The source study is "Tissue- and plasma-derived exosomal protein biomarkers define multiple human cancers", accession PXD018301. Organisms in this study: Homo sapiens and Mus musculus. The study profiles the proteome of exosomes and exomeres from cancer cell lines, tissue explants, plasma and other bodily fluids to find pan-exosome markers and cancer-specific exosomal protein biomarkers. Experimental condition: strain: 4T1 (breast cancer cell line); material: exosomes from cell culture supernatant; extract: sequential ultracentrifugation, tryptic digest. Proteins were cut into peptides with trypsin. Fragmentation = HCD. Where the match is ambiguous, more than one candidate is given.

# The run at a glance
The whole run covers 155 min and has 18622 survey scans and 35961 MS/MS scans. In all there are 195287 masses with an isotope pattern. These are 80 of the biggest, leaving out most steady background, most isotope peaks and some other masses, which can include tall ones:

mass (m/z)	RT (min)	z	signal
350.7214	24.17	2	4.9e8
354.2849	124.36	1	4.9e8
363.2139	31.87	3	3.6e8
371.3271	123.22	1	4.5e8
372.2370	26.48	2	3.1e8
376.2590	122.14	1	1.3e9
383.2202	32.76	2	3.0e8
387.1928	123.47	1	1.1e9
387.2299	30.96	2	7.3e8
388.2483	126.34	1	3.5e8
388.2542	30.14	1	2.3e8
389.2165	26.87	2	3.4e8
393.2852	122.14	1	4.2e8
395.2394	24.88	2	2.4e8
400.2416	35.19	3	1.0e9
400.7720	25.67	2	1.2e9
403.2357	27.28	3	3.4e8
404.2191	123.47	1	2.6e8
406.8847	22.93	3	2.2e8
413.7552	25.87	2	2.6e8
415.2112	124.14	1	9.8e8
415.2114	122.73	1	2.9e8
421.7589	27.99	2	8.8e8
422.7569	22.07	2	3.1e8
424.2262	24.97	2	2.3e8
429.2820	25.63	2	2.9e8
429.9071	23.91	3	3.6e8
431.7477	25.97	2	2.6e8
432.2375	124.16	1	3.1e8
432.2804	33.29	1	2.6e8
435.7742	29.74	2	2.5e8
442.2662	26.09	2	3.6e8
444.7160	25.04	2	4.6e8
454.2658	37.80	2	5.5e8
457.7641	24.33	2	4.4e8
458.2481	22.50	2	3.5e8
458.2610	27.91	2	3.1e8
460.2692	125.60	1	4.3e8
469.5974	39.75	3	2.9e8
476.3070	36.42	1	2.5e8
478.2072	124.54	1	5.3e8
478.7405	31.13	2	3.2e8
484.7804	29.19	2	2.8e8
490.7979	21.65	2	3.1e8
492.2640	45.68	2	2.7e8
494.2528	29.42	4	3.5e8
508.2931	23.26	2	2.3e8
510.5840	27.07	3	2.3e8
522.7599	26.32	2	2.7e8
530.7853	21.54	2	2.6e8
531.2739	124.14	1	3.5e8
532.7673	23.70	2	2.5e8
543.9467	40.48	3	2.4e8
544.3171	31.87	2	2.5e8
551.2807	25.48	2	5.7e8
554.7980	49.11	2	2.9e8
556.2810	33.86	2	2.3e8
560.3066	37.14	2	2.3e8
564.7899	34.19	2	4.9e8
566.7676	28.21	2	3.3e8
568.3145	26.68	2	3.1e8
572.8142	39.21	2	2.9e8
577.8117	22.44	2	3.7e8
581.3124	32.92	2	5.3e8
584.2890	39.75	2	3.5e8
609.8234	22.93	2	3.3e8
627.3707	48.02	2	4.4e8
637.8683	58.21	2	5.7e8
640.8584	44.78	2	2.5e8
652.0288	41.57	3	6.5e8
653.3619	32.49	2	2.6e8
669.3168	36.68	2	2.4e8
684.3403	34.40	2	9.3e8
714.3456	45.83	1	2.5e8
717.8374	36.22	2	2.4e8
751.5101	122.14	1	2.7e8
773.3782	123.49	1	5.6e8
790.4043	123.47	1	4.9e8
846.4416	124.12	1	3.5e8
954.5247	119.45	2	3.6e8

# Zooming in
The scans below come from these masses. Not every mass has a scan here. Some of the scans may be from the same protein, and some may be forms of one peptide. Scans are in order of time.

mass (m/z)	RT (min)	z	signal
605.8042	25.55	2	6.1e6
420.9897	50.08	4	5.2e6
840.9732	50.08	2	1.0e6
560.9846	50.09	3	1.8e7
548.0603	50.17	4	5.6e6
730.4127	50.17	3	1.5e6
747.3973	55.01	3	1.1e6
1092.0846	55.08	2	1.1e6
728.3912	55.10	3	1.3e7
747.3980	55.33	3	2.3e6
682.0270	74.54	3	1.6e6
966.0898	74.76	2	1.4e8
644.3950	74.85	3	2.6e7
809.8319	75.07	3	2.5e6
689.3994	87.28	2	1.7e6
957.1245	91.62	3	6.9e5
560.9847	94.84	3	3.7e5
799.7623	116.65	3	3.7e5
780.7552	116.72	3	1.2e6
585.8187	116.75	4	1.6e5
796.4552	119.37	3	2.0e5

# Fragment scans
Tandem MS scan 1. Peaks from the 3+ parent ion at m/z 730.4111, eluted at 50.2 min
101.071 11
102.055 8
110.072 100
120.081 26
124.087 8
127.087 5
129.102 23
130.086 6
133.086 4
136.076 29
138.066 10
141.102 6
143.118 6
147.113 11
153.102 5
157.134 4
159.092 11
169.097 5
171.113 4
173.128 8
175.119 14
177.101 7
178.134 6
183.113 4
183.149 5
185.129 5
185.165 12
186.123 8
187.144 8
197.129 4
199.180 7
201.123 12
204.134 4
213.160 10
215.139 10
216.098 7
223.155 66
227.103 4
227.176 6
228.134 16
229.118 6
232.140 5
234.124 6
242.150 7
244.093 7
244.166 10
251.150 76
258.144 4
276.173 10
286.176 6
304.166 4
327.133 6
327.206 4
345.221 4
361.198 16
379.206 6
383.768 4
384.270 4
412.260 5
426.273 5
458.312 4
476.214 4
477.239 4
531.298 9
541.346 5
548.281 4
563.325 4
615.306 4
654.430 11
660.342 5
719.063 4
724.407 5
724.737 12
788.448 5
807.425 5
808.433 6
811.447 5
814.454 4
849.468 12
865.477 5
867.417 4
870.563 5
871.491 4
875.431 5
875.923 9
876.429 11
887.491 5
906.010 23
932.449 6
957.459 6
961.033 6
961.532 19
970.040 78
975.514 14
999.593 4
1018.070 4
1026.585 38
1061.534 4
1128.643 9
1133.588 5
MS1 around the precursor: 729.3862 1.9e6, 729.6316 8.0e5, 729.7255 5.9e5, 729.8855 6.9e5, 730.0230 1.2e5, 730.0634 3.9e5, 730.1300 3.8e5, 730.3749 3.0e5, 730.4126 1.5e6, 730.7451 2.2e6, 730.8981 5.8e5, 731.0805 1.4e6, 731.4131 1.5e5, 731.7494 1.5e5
Possible peptides:
* HLQLAIRNDEELNK[+57.0215]LLGR (moderate, 70%)
Source protein: Histone H2A type 1-B (H2ac4, C0HKE1) (or a close relative), if the peptide is right
Explained peaks:
* 175.12 = y1
* 232.14 = y2
* 345.22 = y3
* 458.31 = y4
* 870.56 = y7
* 999.59 = y8
* 1128.64 = y9
* 849.47 = y14++
* 906.01 = y15++
* 970.04 = y16++
* 1026.59 = y17++
* 251.15 = b2
* 379.21 = b3
* 563.33 = b5
* 531.30 = b9++
* 660.34 = b11++
* 961.03 = y16-H2O++
* 961.53 = y16-NH3++
* 1018.07 = y17-NH3++
* 361.20 = b3-H2O
* 223.16 = a2
* 724.41 = precursor-H2O+++
* 724.74 = precursor-NH3+++
* 143.12 = int. LG-CO
* 157.13 = int. LA-CO
* 171.11 = int. LG
* 185.13 = int. LA
* 199.18 = int. LL-CO
* 227.18 = int. LL
* 228.13 = int. LN
* 242.15 = int. LQ
* 426.27 = int. LQLA
* 101.07 = Q immonium
* 102.06 = E immonium
* 110.07 = H immonium

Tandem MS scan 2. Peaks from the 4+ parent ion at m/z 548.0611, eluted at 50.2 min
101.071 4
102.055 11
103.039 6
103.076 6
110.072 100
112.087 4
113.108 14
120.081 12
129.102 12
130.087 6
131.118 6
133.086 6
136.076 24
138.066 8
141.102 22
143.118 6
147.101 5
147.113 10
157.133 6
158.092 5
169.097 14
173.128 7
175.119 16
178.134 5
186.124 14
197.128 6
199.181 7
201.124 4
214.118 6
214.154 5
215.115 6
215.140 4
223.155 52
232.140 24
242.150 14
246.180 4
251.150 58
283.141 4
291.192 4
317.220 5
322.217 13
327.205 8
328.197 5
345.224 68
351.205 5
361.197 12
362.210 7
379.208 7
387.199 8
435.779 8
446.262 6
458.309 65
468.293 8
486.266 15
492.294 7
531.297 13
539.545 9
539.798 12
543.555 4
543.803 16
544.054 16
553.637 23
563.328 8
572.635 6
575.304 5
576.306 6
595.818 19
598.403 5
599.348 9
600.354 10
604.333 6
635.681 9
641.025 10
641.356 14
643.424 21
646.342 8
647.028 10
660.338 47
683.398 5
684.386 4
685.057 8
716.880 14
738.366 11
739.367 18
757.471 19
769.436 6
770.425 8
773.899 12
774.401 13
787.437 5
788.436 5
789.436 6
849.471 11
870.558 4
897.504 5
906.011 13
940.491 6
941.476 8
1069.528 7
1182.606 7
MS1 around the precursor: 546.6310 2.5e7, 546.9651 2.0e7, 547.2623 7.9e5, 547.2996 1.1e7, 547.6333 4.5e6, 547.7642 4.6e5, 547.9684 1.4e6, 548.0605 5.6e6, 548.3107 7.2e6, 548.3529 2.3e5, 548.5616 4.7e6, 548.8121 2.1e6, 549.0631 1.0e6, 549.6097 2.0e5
Possible peptides:
* HLQLAIRNDEELNK[+57.0215]LLGR (high, 90%)
Source protein: Histone H2A type 1-B (H2ac4, C0HKE1) (or a close relative)
Explained peaks:
* 175.12 = y1
* 232.14 = y2
* 345.22 = y3
* 458.31 = y4
* 643.42 = y5
* 322.22 = y5++
* 757.47 = y6
* 870.56 = y7
* 435.78 = y7++
* 849.47 = y14++
* 906.01 = y15++
* 647.03 = y16+++
* 251.15 = b2
* 379.21 = b3
* 492.29 = b4
* 563.33 = b5
* 531.30 = b9++
* 595.82 = b10++
* 660.34 = b11++
* 716.88 = b12++
* 773.90 = b13++
* 158.09 = y1-NH3
* 215.12 = y2-NH3
* 328.20 = y3-NH3
* 897.50 = y15-NH3++
* 361.20 = b3-H2O
* 223.16 = a2
* 543.56 = precursor-H2O++++
* 543.80 = precursor-NH3++++
* 214.15 = int. LQ-CO
* 242.15 = int. LQ
* 101.07 = Q immonium
* 102.06 = E immonium
* 110.07 = H immonium
* 112.09 = R-NH3 immonium
* 544.05 = precursor-NH3++++ M+1
* 774.40 = b13++ M+1

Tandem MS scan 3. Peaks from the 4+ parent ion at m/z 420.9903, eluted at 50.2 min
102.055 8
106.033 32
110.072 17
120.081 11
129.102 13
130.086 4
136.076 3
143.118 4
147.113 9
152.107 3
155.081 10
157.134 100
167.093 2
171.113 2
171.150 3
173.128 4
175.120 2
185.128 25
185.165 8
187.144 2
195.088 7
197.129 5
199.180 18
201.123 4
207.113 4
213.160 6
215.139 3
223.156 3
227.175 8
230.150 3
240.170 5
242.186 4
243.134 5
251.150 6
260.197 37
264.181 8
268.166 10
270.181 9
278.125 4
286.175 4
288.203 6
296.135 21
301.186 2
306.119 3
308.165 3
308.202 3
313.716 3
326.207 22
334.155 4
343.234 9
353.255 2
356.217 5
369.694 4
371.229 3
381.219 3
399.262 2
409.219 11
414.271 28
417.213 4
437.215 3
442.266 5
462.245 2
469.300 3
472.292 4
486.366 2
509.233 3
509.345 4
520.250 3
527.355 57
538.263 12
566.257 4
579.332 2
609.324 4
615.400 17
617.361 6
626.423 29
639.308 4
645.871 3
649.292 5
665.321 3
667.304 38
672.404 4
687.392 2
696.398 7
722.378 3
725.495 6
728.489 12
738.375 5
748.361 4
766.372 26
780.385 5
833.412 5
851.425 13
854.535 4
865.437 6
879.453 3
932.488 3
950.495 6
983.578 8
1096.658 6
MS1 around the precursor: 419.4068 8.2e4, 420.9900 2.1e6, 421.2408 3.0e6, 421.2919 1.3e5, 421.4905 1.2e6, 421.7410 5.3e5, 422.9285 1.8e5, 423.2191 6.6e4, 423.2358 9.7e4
Possible peptides:
* DGALHMIGSLAEILLK (high, 90%)
Source protein: Importin-7 (Ipo7, Q9EPL8)
Explained peaks:
* 147.11 = y1
* 260.20 = y2
* 187.14 = y3++
* 486.37 = y4
* 615.40 = y5
* 308.20 = y5++
* 472.29 = y9++
* 442.27 = y12+++
* 738.38 = b7
* 129.10 = y1-H2O
* 130.09 = y1-NH3
* 242.19 = y2-H2O
* 102.06 = E immonium
* 110.07 = H immonium

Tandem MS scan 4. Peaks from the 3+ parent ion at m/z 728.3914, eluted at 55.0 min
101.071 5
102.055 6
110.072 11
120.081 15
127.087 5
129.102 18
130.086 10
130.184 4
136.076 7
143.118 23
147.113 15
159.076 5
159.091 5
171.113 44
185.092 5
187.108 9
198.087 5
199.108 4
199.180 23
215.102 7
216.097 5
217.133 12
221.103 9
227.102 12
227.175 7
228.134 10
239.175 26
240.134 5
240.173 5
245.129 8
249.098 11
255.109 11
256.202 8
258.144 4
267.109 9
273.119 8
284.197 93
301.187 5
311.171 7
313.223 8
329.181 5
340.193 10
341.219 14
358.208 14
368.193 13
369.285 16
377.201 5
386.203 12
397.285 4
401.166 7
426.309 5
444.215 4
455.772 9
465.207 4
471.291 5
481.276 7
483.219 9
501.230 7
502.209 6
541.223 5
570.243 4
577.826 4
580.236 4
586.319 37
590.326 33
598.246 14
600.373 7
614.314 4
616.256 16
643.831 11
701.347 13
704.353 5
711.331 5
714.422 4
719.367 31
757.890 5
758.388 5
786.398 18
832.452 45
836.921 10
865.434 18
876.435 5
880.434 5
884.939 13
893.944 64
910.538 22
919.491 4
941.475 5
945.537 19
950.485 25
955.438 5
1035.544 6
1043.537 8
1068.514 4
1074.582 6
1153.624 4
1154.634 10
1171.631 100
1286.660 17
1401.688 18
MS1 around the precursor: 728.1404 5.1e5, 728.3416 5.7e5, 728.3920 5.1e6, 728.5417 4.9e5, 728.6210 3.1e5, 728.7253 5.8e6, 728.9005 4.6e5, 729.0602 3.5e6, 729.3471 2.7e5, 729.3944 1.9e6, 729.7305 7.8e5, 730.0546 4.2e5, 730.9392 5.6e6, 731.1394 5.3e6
Possible peptides:
* IGIIGGTGLDDPEILEGRTEK (very high, 99%)
Source protein: S-methyl-5'-thioadenosine phosphorylase (Mtap, Q9CQ65)
Explained peaks:
* 147.11 = y1
* 377.20 = y3
* 590.33 = y5
* 719.37 = y6
* 832.45 = y7
* 945.54 = y8
* 1074.58 = y9
* 1171.63 = y10
* 586.32 = y10++
* 1286.66 = y11
* 643.83 = y11++
* 1401.69 = y12
* 701.35 = y12++
* 757.89 = y13++
* 786.40 = y14++
* 836.92 = y15++
* 865.43 = y16++
* 893.94 = y17++
* 950.49 = y18++
* 1035.54 = y20++
* 171.11 = b2
* 284.20 = b3
* 397.29 = b4
* 129.10 = y1-H2O
* 130.09 = y1-NH3
* 258.14 = y2-H2O
* 1153.62 = y10-H2O
* 884.94 = y17-H2O++
* 941.48 = y18-H2O++
* 143.12 = a2
* 256.20 = a3
* 369.29 = a4
* 159.08 = int. GT
* 198.09 = int. GGT-H2O
* 199.11 = int. PE-CO
* 199.18 = int. II-CO
* 216.10 = int. GGT
* 227.10 = int. PE
* 227.18 = int. II
* 228.13 = int. IGG
* 273.12 = int. GGTG
* 329.18 = int. IGGT
* 341.22 = int. GIIG
* 401.17 = int. GLDD
* 102.06 = E immonium
* 758.39 = y13++ M+1

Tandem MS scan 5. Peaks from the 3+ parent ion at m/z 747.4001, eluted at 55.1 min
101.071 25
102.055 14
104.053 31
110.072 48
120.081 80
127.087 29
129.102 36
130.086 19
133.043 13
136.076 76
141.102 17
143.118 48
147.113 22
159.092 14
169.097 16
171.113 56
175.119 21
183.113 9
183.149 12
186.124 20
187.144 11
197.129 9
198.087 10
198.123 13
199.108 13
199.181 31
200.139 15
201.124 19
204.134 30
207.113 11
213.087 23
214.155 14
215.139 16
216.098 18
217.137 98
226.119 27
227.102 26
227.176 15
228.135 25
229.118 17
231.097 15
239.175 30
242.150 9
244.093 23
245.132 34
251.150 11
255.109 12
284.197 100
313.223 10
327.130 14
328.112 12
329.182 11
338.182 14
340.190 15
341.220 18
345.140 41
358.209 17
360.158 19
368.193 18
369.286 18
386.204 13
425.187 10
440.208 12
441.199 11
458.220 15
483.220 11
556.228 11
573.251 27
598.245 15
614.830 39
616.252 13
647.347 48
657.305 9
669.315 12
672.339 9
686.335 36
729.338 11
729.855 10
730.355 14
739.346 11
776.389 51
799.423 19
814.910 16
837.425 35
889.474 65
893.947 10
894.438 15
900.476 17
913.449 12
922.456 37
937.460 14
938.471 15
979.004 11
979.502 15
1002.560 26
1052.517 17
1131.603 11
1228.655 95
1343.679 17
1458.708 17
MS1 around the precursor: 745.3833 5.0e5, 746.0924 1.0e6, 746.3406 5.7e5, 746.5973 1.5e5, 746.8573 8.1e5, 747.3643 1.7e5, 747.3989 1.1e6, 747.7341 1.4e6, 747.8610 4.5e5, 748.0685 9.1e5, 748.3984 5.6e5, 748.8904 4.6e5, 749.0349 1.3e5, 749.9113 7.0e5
Relative to scan 4, the neutral mass is about 57.03 Da heavier. Recurring here: that scan's b2, b3 and y1. Moved by the same mass: that scan's y5 to 647.35, y6 to 776.39, y7 to 889.47, y8 to 1002.56, y9 to 1131.60.
Possible peptides:
* IGIIGGTGLDDPEILEGRTE[+57.0215]K (moderate, 70%)
Source protein: S-methyl-5'-thioadenosine phosphorylase (Mtap, Q9CQ65), if the peptide is right
Explained peaks:
* 147.11 = y1
* 647.35 = y5
* 776.39 = y6
* 889.47 = y7
* 1002.56 = y8
* 1131.60 = y9
* 1228.66 = y10
* 614.83 = y10++
* 1343.68 = y11
* 672.34 = y11++
* 1458.71 = y12
* 729.86 = y12++
* 814.91 = y14++
* 893.95 = y16++
* 922.46 = y17++
* 979.00 = y18++
* 171.11 = b2
* 284.20 = b3
* 129.10 = y1-H2O
* 130.09 = y1-NH3
* 913.45 = y17-H2O++
* 143.12 = a2
* 198.09 = int. GGT-H2O
* 216.10 = int. GGT
* 228.14 = int. IGG
* 328.11 = int. DDP
* 329.18 = int. IGGT
* 341.22 = int. GIIG
* 441.20 = int. LDDP
* 102.06 = E immonium
* 730.36 = y12++ M+1
* 979.50 = y18++ M+1

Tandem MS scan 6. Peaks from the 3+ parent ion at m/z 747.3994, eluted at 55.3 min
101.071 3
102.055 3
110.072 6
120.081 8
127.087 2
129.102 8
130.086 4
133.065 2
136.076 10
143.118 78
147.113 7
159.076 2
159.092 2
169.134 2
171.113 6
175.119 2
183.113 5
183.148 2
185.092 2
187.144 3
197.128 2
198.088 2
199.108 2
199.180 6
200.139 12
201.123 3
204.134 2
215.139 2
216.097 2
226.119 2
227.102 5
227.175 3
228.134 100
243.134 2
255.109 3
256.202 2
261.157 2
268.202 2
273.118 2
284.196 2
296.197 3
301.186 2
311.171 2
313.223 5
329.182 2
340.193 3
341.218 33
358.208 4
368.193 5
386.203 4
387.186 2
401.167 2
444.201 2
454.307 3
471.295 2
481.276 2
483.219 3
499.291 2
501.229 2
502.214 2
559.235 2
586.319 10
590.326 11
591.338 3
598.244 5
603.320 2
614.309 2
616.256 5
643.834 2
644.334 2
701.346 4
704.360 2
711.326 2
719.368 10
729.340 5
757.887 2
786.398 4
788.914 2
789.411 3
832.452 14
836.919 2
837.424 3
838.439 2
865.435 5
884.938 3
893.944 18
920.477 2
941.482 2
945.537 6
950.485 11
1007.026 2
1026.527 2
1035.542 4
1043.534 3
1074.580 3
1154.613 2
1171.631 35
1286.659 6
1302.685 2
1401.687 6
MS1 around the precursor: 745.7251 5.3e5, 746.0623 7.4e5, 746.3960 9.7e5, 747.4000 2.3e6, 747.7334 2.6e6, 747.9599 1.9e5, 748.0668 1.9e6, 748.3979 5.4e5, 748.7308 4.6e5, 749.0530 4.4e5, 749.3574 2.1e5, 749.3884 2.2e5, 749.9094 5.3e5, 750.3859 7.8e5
Compared with scan 4, this peptide measures about 57.02 Da heavier. Recurring here: scan 4's y12++, y13++, y14++, y15++, y16++, y17++, y18++ and y20++. Moved by the same mass: that scan's b2 to 228.13, b3 to 341.22, b4 to 454.31.
Possible peptides:
* [+57.0215]-IGIIGGTGLDDPEILEGRTEK (high, 85%)
Source protein: S-methyl-5'-thioadenosine phosphorylase (Mtap, Q9CQ65)
Explained peaks:
* 147.11 = y1
* 590.33 = y5
* 719.37 = y6
* 832.45 = y7
* 945.54 = y8
* 1074.58 = y9
* 1171.63 = y10
* 586.32 = y10++
* 1286.66 = y11
* 643.83 = y11++
* 1401.69 = y12
* 701.35 = y12++
* 757.89 = y13++
* 786.40 = y14++
* 836.92 = y15++
* 865.44 = y16++
* 893.94 = y17++
* 950.49 = y18++
* 1007.03 = y19++
* 1035.54 = y20++
* 171.11 = b1
* 228.13 = b2
* 341.22 = b3
* 454.31 = b4
* 129.10 = y1-H2O
* 130.09 = y1-NH3
* 1154.61 = y10-NH3
* 884.94 = y17-H2O++
* 941.48 = y18-H2O++
* 1026.53 = y20-H2O++
* 143.12 = a1
* 200.14 = a2
* 313.22 = a3
* 159.08 = int. GT
* 198.09 = int. GGT-H2O
* 199.11 = int. PE-CO
* 199.18 = int. II-CO
* 215.14 = int. EI-CO
* 216.10 = int. GGT
* 227.10 = int. PE
* 227.18 = int. II
* 243.13 = int. EI
* 273.12 = int. GGTG
* 284.20 = int. GII
* 329.18 = int. IGGT
* 387.19 = int. TGLD
* 401.17 = int. GLDD
* 102.06 = E immonium
* 644.33 = y11++ M+1
* 837.42 = y15++ M+1

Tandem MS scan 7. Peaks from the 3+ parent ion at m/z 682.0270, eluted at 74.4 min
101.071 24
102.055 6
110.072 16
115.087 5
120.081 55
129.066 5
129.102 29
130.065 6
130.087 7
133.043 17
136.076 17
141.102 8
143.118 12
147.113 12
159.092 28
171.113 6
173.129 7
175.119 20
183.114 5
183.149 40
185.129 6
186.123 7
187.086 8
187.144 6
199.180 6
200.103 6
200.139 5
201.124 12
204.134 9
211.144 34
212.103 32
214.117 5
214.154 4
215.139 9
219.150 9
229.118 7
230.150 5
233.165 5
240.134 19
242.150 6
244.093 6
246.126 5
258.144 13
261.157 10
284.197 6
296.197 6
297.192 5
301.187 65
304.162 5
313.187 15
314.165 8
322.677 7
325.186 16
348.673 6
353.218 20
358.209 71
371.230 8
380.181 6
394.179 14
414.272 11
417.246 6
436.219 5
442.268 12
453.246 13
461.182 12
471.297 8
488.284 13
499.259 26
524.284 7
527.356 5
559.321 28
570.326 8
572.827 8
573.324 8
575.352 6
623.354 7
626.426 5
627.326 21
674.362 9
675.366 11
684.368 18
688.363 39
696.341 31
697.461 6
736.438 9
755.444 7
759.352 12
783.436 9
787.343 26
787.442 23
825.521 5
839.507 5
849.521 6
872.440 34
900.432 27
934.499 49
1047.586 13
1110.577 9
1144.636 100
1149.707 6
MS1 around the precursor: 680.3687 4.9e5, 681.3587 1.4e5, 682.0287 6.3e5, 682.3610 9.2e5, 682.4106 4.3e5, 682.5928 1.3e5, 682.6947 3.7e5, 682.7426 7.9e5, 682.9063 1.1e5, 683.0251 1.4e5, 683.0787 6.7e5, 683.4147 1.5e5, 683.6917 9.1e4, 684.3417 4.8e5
Possible peptides:
* GRGIDQC[+57.0215]IPLFVEAALER (very high, 99%)
Source protein: Importin-7 (Ipo7, Q9EPL8)
Explained peaks:
* 175.12 = y1
* 304.16 = y2
* 417.25 = y3
* 488.28 = y4
* 559.32 = y5
* 688.36 = y6
* 934.50 = y8
* 1047.59 = y9
* 1144.64 = y10
* 572.83 = y10++
* 499.26 = b5
* 627.33 = b6
* 314.17 = b6++
* 787.34 = b7
* 394.18 = b7++
* 900.43 = b8
* 1110.58 = b10
* 759.35 = a7
* 872.44 = a8
* 471.30 = int. IPLF
* 101.07 = Q immonium
* 102.06 = E immonium
* 120.08 = F immonium
* 133.04 = C(cam) immonium
* 573.32 = y10++ M+1

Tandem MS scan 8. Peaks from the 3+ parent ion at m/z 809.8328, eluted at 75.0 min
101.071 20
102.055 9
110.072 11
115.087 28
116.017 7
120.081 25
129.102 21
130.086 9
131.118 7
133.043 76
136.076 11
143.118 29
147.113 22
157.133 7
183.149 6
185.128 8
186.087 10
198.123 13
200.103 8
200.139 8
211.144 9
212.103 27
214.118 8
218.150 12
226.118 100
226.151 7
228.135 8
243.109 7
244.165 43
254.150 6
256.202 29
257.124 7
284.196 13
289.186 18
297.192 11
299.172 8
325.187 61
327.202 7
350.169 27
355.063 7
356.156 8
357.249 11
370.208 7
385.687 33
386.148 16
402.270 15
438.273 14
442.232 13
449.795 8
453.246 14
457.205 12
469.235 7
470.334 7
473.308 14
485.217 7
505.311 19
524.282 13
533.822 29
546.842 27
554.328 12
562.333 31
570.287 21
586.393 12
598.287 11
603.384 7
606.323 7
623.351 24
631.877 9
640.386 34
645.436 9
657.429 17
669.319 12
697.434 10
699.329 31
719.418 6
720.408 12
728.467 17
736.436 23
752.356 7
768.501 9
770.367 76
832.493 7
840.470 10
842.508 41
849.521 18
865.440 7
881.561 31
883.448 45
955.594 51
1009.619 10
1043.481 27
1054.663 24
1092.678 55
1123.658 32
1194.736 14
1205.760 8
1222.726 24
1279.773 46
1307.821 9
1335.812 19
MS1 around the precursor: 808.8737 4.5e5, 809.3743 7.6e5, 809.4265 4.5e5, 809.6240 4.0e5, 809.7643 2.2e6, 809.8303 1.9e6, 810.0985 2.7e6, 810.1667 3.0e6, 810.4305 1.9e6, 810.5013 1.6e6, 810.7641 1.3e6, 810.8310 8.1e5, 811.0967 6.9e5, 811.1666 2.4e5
Possible peptides:
* [+57.0215]-LLGRVTIAQGGVLPNIQAVLLPK (very low, 35%)
Source protein: Histone H2A type 1-B (H2ac4, C0HKE1) (or a close relative), if the peptide is right
Explained peaks:
* 147.11 = y1
* 244.17 = y2
* 357.25 = y3
* 470.33 = y4
* 768.50 = y7
* 1092.68 = y10
* 546.84 = y10++
* 1205.76 = y11
* 603.38 = y11++
* 284.20 = b2
* 697.43 = b6
* 881.56 = b8
* 1009.62 = b9
* 505.31 = b9++
* 533.82 = b10++
* 1123.66 = b11
* 562.33 = b11++
* 1222.73 = b12
* 1335.81 = b13
* 129.10 = y1-H2O
* 130.09 = y1-NH3
* 143.12 = a1
* 256.20 = a2
* 1194.74 = a12
* 1307.82 = a13
* 214.12 = int. GGV
* 243.11 = int. QGG
* 257.12 = int. AQG
* 299.17 = int. QAV
* 325.19 = int. LPN
* 327.20 = int. GGVL
* 370.21 = int. IAQG
* 438.27 = int. LPNI
* 453.25 = int. PNIQ
* 524.28 = int. PNIQA
* 623.35 = int. PNIQAV
* 101.07 = Q immonium

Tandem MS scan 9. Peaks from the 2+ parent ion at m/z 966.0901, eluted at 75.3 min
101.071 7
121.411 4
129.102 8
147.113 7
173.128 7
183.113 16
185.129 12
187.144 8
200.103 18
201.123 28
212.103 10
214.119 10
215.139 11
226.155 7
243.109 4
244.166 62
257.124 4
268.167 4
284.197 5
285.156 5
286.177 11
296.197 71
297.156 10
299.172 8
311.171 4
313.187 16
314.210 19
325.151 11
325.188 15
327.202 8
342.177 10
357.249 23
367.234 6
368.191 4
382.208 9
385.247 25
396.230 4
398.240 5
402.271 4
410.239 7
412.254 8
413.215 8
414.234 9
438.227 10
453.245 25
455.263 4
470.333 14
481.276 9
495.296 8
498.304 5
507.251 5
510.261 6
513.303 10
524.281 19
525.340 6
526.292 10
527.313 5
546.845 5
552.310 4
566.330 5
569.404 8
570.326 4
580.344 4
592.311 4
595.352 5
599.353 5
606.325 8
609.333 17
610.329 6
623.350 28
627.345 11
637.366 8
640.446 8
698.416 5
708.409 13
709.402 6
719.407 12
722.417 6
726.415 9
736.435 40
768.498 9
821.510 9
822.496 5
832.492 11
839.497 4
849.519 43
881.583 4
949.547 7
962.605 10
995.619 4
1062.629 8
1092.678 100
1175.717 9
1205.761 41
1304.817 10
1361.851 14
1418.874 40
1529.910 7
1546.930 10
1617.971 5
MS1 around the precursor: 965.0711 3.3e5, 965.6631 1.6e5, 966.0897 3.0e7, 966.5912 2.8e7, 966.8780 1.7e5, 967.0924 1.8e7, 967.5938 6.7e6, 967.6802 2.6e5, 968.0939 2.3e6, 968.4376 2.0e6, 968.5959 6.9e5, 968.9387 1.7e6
Possible peptides:
* VTIAQGGVLPNIQAVLLPK (very high, 99%)
Source protein: Histone H2A type 1-B (H2ac4, C0HKE1) (or a close relative)
Explained peaks:
* 147.11 = y1
* 244.17 = y2
* 357.25 = y3
* 470.33 = y4
* 569.40 = y5
* 640.45 = y6
* 768.50 = y7
* 881.58 = y8
* 995.62 = y9
* 1092.68 = y10
* 546.85 = y10++
* 1205.76 = y11
* 1361.85 = y13
* 1418.87 = y14
* 1546.93 = y15
* 1617.97 = y16
* 201.12 = b2
* 314.21 = b3
* 385.25 = b4
* 513.30 = b5
* 570.33 = b6
* 627.35 = b7
* 726.42 = b8
* 839.50 = b9
* 129.10 = y1-H2O
* 226.16 = y2-H2O
* 1529.91 = y15-NH3
* 183.11 = b2-H2O
* 296.20 = b3-H2O
* 367.23 = b4-H2O
* 495.30 = b5-H2O
* 552.31 = b6-H2O
* 609.33 = b7-H2O
* 708.41 = b8-H2O
* 173.13 = a2
* 599.35 = a7
* 698.42 = a8
* 185.13 = int. IA
* 187.14 = int. TI-CO
* 200.10 = int. AQ
* 212.10 = int. PN
* 214.12 = int. GGV
* 215.14 = int. TI
* 243.11 = int. QGG
* 257.12 = int. AQG
* 268.17 = int. TIA-H2O
* 284.20 = int. AVL
* 286.18 = int. TIA
* 299.17 = int. QAV
* 313.19 = int. IAQ
* 325.19 = int. LPN
* 327.20 = int. GGVL
* 342.18 = int. QGGV
* 412.25 = int. IQAV
* 414.23 = int. TIAQ
* 453.25 = int. PNIQ
* 524.28 = int. PNIQA
* 623.35 = int. PNIQAV
* 101.07 = Q immonium

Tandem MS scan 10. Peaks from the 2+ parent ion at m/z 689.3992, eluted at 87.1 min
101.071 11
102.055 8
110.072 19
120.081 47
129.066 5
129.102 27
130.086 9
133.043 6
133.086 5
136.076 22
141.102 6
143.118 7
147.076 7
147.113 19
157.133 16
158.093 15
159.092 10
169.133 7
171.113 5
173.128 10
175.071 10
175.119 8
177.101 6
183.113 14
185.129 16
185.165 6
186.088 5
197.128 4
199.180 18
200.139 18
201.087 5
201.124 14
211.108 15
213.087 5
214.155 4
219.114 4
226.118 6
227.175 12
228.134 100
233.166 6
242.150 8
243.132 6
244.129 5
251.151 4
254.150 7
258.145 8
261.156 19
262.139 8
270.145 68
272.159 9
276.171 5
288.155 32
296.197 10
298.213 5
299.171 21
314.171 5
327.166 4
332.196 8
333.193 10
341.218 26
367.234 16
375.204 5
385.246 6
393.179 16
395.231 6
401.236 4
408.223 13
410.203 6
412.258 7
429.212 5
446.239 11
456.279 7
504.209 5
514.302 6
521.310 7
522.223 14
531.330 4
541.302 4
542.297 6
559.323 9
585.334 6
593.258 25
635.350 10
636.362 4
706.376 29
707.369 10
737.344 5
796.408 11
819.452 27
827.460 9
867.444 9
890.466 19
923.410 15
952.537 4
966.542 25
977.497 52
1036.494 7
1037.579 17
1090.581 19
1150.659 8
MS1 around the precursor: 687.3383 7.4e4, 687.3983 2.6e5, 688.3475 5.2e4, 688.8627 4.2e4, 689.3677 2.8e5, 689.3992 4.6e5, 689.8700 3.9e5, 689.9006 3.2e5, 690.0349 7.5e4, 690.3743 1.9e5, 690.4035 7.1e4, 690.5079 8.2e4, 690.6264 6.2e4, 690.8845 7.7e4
Possible peptides:
* LNLAFIANLFNK (very high, 99%)
Source protein: Plastin-2 (Lcp1, Q61233)
Explained peaks:
* 147.11 = y1
* 261.16 = y2
* 408.22 = y3
* 521.31 = y4
* 635.35 = y5
* 966.54 = y8
* 1037.58 = y9
* 1150.66 = y10
* 228.13 = b2
* 341.22 = b3
* 412.26 = b4
* 559.32 = b5
* 129.10 = y1-H2O
* 130.09 = y1-NH3
* 244.13 = y2-NH3
* 211.11 = b2-NH3
* 395.23 = b4-NH3
* 542.30 = b5-NH3
* 200.14 = a2
* 531.33 = a5
* 299.17 = int. NLA
* 332.20 = int. LAF
* 375.20 = int. NLF
* 446.24 = int. NLAF
* 120.08 = F immonium
Probable second peptide in the scan: SSLLSALLAEMDK (2+), giving b2 175.07, y2 262.14, b3 288.16, y3 393.18, y4 522.22, y5 593.26, y8 890.47, y9 977.50, y10 1090.58

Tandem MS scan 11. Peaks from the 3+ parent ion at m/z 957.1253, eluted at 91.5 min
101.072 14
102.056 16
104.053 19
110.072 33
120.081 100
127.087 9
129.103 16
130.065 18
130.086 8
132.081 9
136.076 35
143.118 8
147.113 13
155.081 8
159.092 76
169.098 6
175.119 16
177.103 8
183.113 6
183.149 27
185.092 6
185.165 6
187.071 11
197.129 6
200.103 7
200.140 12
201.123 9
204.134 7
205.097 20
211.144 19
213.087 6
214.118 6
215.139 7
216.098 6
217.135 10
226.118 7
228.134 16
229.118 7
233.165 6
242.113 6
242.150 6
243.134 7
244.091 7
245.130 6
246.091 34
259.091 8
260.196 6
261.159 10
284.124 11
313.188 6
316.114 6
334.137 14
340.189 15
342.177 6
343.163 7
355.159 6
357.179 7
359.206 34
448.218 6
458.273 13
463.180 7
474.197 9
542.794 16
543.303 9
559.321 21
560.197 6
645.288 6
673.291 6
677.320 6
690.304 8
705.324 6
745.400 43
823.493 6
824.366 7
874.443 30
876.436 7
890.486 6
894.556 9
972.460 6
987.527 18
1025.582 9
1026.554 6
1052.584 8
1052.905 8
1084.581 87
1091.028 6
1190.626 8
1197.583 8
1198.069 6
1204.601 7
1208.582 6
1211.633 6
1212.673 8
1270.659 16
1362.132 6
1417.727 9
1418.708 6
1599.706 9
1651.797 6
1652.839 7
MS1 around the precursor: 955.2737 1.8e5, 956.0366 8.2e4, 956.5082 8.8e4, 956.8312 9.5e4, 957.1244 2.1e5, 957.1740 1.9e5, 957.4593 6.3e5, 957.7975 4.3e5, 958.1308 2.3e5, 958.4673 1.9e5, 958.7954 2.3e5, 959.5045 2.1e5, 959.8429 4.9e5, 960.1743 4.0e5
Possible peptides:
* FGEENIEVYHSFFWPLEWTVPSR (very high, 99%)
Source protein: Thioredoxin reductase 1, cytoplasmic (Txnrd1, Q9JMH6)
Explained peaks:
* 175.12 = y1
* 359.21 = y3
* 458.27 = y4
* 559.32 = y5
* 745.40 = y6
* 874.44 = y7
* 987.53 = y8
* 1084.58 = y9
* 542.79 = y9++
* 1270.66 = y10
* 1417.73 = y11
* 205.10 = b2
* 334.14 = b3
* 463.18 = b4
* 690.30 = b6
* 1599.71 = b13
* 342.18 = y3-NH3
* 560.20 = b5-NH3
* 177.10 = a2
* 183.11 = int. TV-H2O
* 183.15 = int. PL-CO
* 185.09 = int. PS
* 187.07 = int. GE
* 197.13 = int. VP
* 200.14 = int. NI-CO
* 201.12 = int. TV
* 211.14 = int. PL
* 215.14 = int. IE-CO
* 216.10 = int. EN-CO
* 228.13 = int. NI
* 229.12 = int. EV
* 243.13 = int. IE
* 244.09 = int. EN
* 259.09 = int. EE
* 316.11 = int. GEE
* 340.19 = int. PLE
* 357.18 = int. ENI
* 102.06 = E immonium
* 110.07 = H immonium
* 120.08 = F immonium
* 136.08 = Y immonium
* 159.09 = W immonium

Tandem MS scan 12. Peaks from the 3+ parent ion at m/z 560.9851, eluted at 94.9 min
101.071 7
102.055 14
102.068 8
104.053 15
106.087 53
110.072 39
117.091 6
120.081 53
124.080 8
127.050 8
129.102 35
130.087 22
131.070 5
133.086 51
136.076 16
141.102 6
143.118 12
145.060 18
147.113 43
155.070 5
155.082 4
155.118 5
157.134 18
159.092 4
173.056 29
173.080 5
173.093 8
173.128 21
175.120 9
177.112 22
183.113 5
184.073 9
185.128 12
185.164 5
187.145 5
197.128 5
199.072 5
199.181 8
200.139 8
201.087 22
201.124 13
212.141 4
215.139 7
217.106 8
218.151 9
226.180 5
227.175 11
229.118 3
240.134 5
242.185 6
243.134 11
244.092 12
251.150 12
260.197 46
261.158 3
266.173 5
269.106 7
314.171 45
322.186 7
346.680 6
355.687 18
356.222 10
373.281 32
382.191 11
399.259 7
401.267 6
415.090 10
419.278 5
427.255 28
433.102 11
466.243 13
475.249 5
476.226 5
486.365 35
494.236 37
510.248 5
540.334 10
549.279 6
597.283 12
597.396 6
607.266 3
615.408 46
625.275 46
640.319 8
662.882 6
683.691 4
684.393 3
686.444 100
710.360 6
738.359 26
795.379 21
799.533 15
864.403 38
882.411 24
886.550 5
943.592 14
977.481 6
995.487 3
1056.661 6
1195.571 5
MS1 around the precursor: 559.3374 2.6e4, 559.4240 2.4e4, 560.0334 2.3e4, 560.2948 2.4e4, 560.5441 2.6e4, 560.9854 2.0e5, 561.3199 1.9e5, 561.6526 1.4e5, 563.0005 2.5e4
The same neutral mass as scan 3, in a different charge state, but 45 min later. Recurring here: that scan's b7, y1, y2, y3++, y4 and y5.
Possible peptides:
* DGALHMIGSLAEILLK (very high, 99%)
Source protein: Importin-7 (Ipo7, Q9EPL8)
Explained peaks:
* 147.11 = y1
* 260.20 = y2
* 373.28 = y3
* 187.15 = y3++
* 486.37 = y4
* 615.41 = y5
* 686.44 = y6
* 799.53 = y7
* 886.55 = y8
* 943.59 = y9
* 1056.66 = y10
* 662.88 = y12++
* 173.06 = b2
* 244.09 = b3
* 494.24 = b5
* 625.28 = b6
* 738.36 = b7
* 795.38 = b8
* 882.41 = b9
* 995.49 = b10
* 1195.57 = b12
* 129.10 = y1-H2O
* 130.09 = y1-NH3
* 242.19 = y2-H2O
* 597.40 = y5-H2O
* 476.23 = b5-H2O
* 607.27 = b6-H2O
* 864.40 = b9-H2O
* 977.48 = b10-H2O
* 145.06 = a2
* 466.24 = a5
* 597.28 = a6
* 710.36 = a7
* 157.13 = int. AL-CO
* 173.09 = int. AE-CO
* 173.13 = int. SL-CO
* 183.11 = int. SL-H2O
* 185.13 = int. AL
* 199.18 = int. IL-CO
* 201.09 = int. AE
* 201.12 = int. SL
* 215.14 = int. EI-CO
* 227.18 = int. IL
* 243.13 = int. EI
* 251.15 = int. LH
* 269.11 = int. HM
* 314.17 = int. LAE
* 322.19 = int. ALH
* 382.19 = int. LHM
* 427.26 = int. LAEI
* 102.06 = E immonium
* 104.05 = M immonium
* 110.07 = H immonium

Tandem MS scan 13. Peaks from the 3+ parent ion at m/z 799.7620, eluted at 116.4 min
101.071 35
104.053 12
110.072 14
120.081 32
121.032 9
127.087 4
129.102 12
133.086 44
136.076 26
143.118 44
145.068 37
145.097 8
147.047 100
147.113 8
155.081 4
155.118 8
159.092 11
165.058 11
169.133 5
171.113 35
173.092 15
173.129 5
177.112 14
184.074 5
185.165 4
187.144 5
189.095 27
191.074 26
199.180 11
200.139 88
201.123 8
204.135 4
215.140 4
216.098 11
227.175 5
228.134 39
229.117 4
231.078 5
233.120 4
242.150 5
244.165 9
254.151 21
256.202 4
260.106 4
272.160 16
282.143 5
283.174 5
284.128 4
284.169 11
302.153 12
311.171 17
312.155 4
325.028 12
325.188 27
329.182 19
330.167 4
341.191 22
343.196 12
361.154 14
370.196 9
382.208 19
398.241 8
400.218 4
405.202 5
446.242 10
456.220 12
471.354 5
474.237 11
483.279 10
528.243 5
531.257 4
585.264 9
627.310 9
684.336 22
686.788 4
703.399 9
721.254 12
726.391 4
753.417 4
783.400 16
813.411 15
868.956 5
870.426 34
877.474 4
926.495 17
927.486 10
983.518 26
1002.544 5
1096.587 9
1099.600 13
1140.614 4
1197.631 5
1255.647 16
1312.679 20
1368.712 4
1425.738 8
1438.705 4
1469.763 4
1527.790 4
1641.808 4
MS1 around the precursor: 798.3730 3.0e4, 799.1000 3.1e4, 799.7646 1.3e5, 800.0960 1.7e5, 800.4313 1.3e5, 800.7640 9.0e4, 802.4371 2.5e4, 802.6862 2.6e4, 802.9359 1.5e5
Possible peptides:
* AVTAMGILNTIDTLLSVVEDH[+57.0215]K (moderate, 65%)
* AVTAMGILNTIDTLLSVVED[+57.0215]HK (very low, 5%)
Source protein: Importin-7 (Ipo7, Q9EPL8), if the peptide is right
Explained peaks under the best match:
* 147.11 = y1
* 341.19 = y2
* 456.22 = y3
* 585.26 = y4
* 684.34 = y5
* 783.40 = y6
* 870.43 = y7
* 983.52 = y8
* 1096.59 = y9
* 1197.63 = y10
* 1312.68 = y11
* 1425.74 = y12
* 877.47 = y15++
* 171.11 = b2
* 272.16 = b3
* 343.20 = b4
* 474.24 = b5
* 531.26 = b6
* 129.10 = y1-H2O
* 284.13 = y4-H2O++
* 868.96 = y15-NH3++
* 254.15 = b3-H2O
* 325.19 = b4-H2O
* 143.12 = a2
* 244.17 = a3
* 446.24 = a5
* 260.11 = int. AMG
* 302.15 = int. MGI
* 311.17 = int. LNT-H2O
* 312.16 = int. TID-H2O
* 329.18 = int. LNT
* 330.17 = int. TID
* 361.15 = int. TAMG
* 398.24 = int. GILN
* 104.05 = M immonium
* 110.07 = H immonium

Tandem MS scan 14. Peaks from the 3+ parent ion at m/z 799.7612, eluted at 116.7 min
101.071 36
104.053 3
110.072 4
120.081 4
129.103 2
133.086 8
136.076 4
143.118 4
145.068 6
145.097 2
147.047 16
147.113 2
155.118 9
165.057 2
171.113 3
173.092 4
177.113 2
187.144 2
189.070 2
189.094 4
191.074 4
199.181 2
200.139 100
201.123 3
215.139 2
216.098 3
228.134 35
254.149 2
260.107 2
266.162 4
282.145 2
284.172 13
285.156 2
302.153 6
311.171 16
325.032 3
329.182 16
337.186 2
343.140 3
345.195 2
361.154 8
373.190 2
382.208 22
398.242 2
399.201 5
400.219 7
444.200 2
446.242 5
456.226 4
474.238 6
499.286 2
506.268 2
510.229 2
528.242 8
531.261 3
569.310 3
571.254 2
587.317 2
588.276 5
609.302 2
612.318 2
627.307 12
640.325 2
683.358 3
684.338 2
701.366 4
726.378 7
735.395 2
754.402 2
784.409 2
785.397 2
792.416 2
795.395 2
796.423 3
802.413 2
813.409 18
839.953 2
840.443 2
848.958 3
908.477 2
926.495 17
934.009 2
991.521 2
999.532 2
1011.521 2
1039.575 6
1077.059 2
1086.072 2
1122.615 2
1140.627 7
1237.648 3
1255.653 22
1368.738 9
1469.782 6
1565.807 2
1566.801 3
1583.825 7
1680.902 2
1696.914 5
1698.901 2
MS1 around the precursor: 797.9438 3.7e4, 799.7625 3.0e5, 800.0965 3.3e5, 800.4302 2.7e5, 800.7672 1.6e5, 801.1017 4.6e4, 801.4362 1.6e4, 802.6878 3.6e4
Possible peptides:
* [+57.0215]-AVTAMGILNTIDTLLSVVEDHK (moderate, 70%)
Source protein: Importin-7 (Ipo7, Q9EPL8), if the peptide is right
Explained peaks:
* 147.11 = y1
* 284.17 = y2
* 399.20 = y3
* 528.24 = y4
* 627.31 = y5
* 726.38 = y6
* 813.41 = y7
* 926.50 = y8
* 1039.58 = y9
* 1140.63 = y10
* 1255.65 = y11
* 1368.74 = y12
* 1469.78 = y13
* 735.40 = y13++
* 1583.83 = y14
* 792.42 = y14++
* 1696.91 = y15
* 848.96 = y15++
* 934.01 = y17++
* 999.53 = y18++
* 228.13 = b2
* 329.18 = b3
* 400.22 = b4
* 531.26 = b5
* 588.28 = b6
* 701.37 = b7
* 129.10 = y1-H2O
* 266.16 = y2-H2O
* 510.23 = y4-H2O
* 609.30 = y5-H2O
* 795.40 = y7-H2O
* 908.48 = y8-H2O
* 1122.62 = y10-H2O
* 1237.65 = y11-H2O
* 1565.81 = y14-H2O
* 1566.80 = y14-NH3
* 839.95 = y15-H2O++
* 840.44 = y15-NH3++
* 1077.06 = y20-NH3++
* 311.17 = b3-H2O
* 382.21 = b4-H2O
* 683.36 = b7-H2O
* 1011.52 = b10-H2O
* 101.07 = a1
* 200.14 = a2
* 143.12 = int. GI-CO
* 145.10 = int. TA-CO
* 171.11 = int. GI
* 173.09 = int. TA
* 187.14 = int. TI-CO
* 189.07 = int. MG
* 201.12 = int. VT
* 215.14 = int. TI
* 216.10 = int. NT
* 260.11 = int. AMG
* 302.15 = int. MGI
* 361.15 = int. TAMG
* 373.19 = int. AMGI
* 398.24 = int. GILN
* 104.05 = M immonium
* 110.07 = H immonium

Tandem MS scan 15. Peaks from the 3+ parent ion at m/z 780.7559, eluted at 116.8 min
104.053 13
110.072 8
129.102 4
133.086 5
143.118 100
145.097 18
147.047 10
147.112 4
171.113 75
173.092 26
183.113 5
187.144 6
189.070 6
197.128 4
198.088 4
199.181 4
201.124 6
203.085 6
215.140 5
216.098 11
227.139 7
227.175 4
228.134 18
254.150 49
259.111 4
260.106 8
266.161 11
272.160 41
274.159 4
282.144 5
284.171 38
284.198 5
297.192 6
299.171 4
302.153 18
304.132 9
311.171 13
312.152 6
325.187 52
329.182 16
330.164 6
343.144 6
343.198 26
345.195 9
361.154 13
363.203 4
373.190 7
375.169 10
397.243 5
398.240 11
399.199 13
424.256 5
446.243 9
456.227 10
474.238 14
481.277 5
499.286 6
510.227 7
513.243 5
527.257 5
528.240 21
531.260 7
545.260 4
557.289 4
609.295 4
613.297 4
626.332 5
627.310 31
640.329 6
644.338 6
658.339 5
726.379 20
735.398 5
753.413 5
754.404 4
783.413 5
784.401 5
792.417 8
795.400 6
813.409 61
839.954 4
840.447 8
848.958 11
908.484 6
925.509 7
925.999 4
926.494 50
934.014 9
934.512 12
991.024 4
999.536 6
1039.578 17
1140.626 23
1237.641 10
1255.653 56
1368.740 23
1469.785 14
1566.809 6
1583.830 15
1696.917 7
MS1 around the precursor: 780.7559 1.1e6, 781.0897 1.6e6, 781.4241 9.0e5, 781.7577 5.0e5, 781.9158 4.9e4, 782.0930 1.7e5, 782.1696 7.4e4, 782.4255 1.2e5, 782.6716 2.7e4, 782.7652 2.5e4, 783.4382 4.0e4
Possible peptides:
* AVTAMGILNTIDTLLSVVEDHK (very high, 99%)
Source protein: Importin-7 (Ipo7, Q9EPL8)
Explained peaks:
* 147.11 = y1
* 284.17 = y2
* 399.20 = y3
* 528.24 = y4
* 627.31 = y5
* 726.38 = y6
* 813.41 = y7
* 926.49 = y8
* 1039.58 = y9
* 1140.63 = y10
* 1255.65 = y11
* 1368.74 = y12
* 1469.79 = y13
* 735.40 = y13++
* 1583.83 = y14
* 792.42 = y14++
* 1696.92 = y15
* 848.96 = y15++
* 934.01 = y17++
* 999.54 = y18++
* 171.11 = b2
* 272.16 = b3
* 343.20 = b4
* 474.24 = b5
* 531.26 = b6
* 644.34 = b7
* 129.10 = y1-H2O
* 266.16 = y2-H2O
* 510.23 = y4-H2O
* 609.30 = y5-H2O
* 795.40 = y7-H2O
* 908.48 = y8-H2O
* 1237.64 = y11-H2O
* 1566.81 = y14-NH3
* 783.41 = y14-H2O++
* 839.95 = y15-H2O++
* 840.45 = y15-NH3++
* 991.02 = y18-NH3++
* 254.15 = b3-H2O
* 325.19 = b4-H2O
* 456.23 = b5-H2O
* 626.33 = b7-H2O
* 143.12 = a2
* 446.24 = a5
* 145.10 = int. TA-CO
* 173.09 = int. TA
* 183.11 = int. VT-H2O
* 187.14 = int. TI-CO
* 189.07 = int. MG
* 197.13 = int. TI-H2O
* 198.09 = int. NT-H2O
* 199.18 = int. IL-CO
* 201.12 = int. VT
* 203.09 = int. AM
* 215.14 = int. TI
* 216.10 = int. NT
* 227.18 = int. IL
* 228.13 = int. LN
* 260.11 = int. AMG
* 284.20 = int. GIL
* 302.15 = int. MGI
* 304.13 = int. TAM
* 311.17 = int. LNT-H2O
* 329.18 = int. LNT
* 330.16 = int. TID
* 361.15 = int. TAMG
* 373.19 = int. AMGI
* 398.24 = int. GILN
* 104.05 = M immonium
* 110.07 = H immonium
* 934.51 = y17++ M+1

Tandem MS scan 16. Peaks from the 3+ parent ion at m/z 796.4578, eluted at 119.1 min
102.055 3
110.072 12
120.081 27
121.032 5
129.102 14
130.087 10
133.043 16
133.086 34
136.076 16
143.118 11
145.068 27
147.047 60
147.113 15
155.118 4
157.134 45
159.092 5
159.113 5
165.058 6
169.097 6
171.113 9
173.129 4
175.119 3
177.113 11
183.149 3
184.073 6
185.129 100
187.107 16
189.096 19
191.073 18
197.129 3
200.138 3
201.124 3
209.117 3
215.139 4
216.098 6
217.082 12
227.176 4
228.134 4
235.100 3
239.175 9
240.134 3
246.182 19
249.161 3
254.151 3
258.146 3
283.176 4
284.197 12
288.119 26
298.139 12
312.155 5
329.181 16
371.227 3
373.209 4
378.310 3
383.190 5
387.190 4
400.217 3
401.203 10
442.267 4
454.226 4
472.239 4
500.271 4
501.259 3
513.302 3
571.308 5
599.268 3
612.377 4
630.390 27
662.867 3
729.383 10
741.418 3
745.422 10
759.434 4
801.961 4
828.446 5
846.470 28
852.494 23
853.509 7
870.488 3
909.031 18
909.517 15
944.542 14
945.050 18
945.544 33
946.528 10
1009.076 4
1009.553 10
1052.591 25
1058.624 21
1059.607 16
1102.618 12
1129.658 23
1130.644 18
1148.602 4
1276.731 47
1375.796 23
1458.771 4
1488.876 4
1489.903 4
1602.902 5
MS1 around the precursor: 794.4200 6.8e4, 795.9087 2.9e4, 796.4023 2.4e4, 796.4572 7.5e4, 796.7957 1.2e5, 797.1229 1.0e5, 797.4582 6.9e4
Possible peptides:
* LAVSEALTNLVFALVTDLRDVK (very high, 99%)
Source protein: Phosphoribosylformylglycinamidine synthase (Pfas, Q5SUR0)
Explained peaks:
* 147.11 = y1
* 246.18 = y2
* 630.39 = y5
* 745.42 = y6
* 373.21 = y6++
* 846.47 = y7
* 945.54 = y8
* 1058.62 = y9
* 1129.66 = y10
* 1276.73 = y11
* 1375.80 = y12
* 1488.88 = y13
* 1602.90 = y14
* 801.96 = y14++
* 852.49 = y15++
* 909.03 = y16++
* 944.54 = y17++
* 1009.08 = y18++
* 1052.59 = y19++
* 185.13 = b2
* 284.20 = b3
* 371.23 = b4
* 500.27 = b5
* 571.31 = b6
* 129.10 = y1-H2O
* 130.09 = y1-NH3
* 612.38 = y5-H2O
* 828.45 = y7-H2O
* 157.13 = a2
* 143.12 = int. AV-CO
* 159.11 = int. VS-CO
* 169.10 = int. VS-H2O
* 171.11 = int. AV
* 173.13 = int. VT-CO
* 187.11 = int. VS
* 197.13 = int. LT-H2O
* 200.14 = int. NL-CO
* 201.12 = int. VT
* 215.14 = int. LT
* 216.10 = int. TN
* 217.08 = int. SE
* 228.13 = int. NL
* 240.13 = int. AVS-H2O
* 258.15 = int. AVS
* 288.12 = int. SEA
* 329.18 = int. LTN
* 387.19 = int. AVSE
* 400.22 = int. ALTN
* 401.20 = int. SEAL
* 442.27 = int. LTNL
* 102.06 = E immonium
* 120.08 = F immonium
* 945.05 = y17++ M+1

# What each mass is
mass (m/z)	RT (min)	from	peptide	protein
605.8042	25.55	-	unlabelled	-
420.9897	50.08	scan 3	DGALHMIGSLAEILLK	Ipo7
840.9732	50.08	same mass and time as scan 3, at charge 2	DGALHMIGSLAEILLK	Ipo7
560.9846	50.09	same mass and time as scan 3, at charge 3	DGALHMIGSLAEILLK	Ipo7
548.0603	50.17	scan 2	HLQLAIRNDEELNK[+57.0215]LLGR	H2ac4 (or a close relative)
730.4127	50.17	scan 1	HLQLAIRNDEELNK[+57.0215]LLGR (uncertain)	H2ac4 (or a close relative), if the peptide is right
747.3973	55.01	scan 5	IGIIGGTGLDDPEILEGRTE[+57.0215]K (uncertain)	Mtap, if the peptide is right
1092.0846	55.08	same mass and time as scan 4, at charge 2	IGIIGGTGLDDPEILEGRTEK	Mtap
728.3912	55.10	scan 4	IGIIGGTGLDDPEILEGRTEK	Mtap
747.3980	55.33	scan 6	[+57.0215]-IGIIGGTGLDDPEILEGRTEK	Mtap
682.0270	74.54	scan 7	GRGIDQC[+57.0215]IPLFVEAALER	Ipo7
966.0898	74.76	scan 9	VTIAQGGVLPNIQAVLLPK	H2ac4 (or a close relative)
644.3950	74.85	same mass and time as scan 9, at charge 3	VTIAQGGVLPNIQAVLLPK	H2ac4 (or a close relative)
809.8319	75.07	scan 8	[+57.0215]-LLGRVTIAQGGVLPNIQAVLLPK (only a guess)	H2ac4 (or a close relative), if the peptide is right
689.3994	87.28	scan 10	LNLAFIANLFNK	Lcp1
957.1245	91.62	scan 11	FGEENIEVYHSFFWPLEWTVPSR	Txnrd1
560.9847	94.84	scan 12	DGALHMIGSLAEILLK	Ipo7
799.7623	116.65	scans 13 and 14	[+57.0215]-AVTAMGILNTIDTLLSVVEDHK (uncertain)	Ipo7, if the peptide is right
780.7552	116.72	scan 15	AVTAMGILNTIDTLLSVVEDHK	Ipo7
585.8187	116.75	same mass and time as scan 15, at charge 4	AVTAMGILNTIDTLLSVVEDHK	Ipo7
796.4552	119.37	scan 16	LAVSEALTNLVFALVTDLRDVK	Pfas

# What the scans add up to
- Scans 2 and 9: 2 peptides of Histone H2A type 1-B (H2ac4, C0HKE1). These scans cover residues 83-119 of its 130 residues. Each could also come from a close relative. Scans 1 and 8 may belong here too.
- Scans 3, 7, 12 and 15: 3 peptides of Importin-7 (Ipo7, Q9EPL8). These scans cover residues 430-445, 605-626 and 751-768 of its 1038 residues. Scans 13 and 14 may belong here too.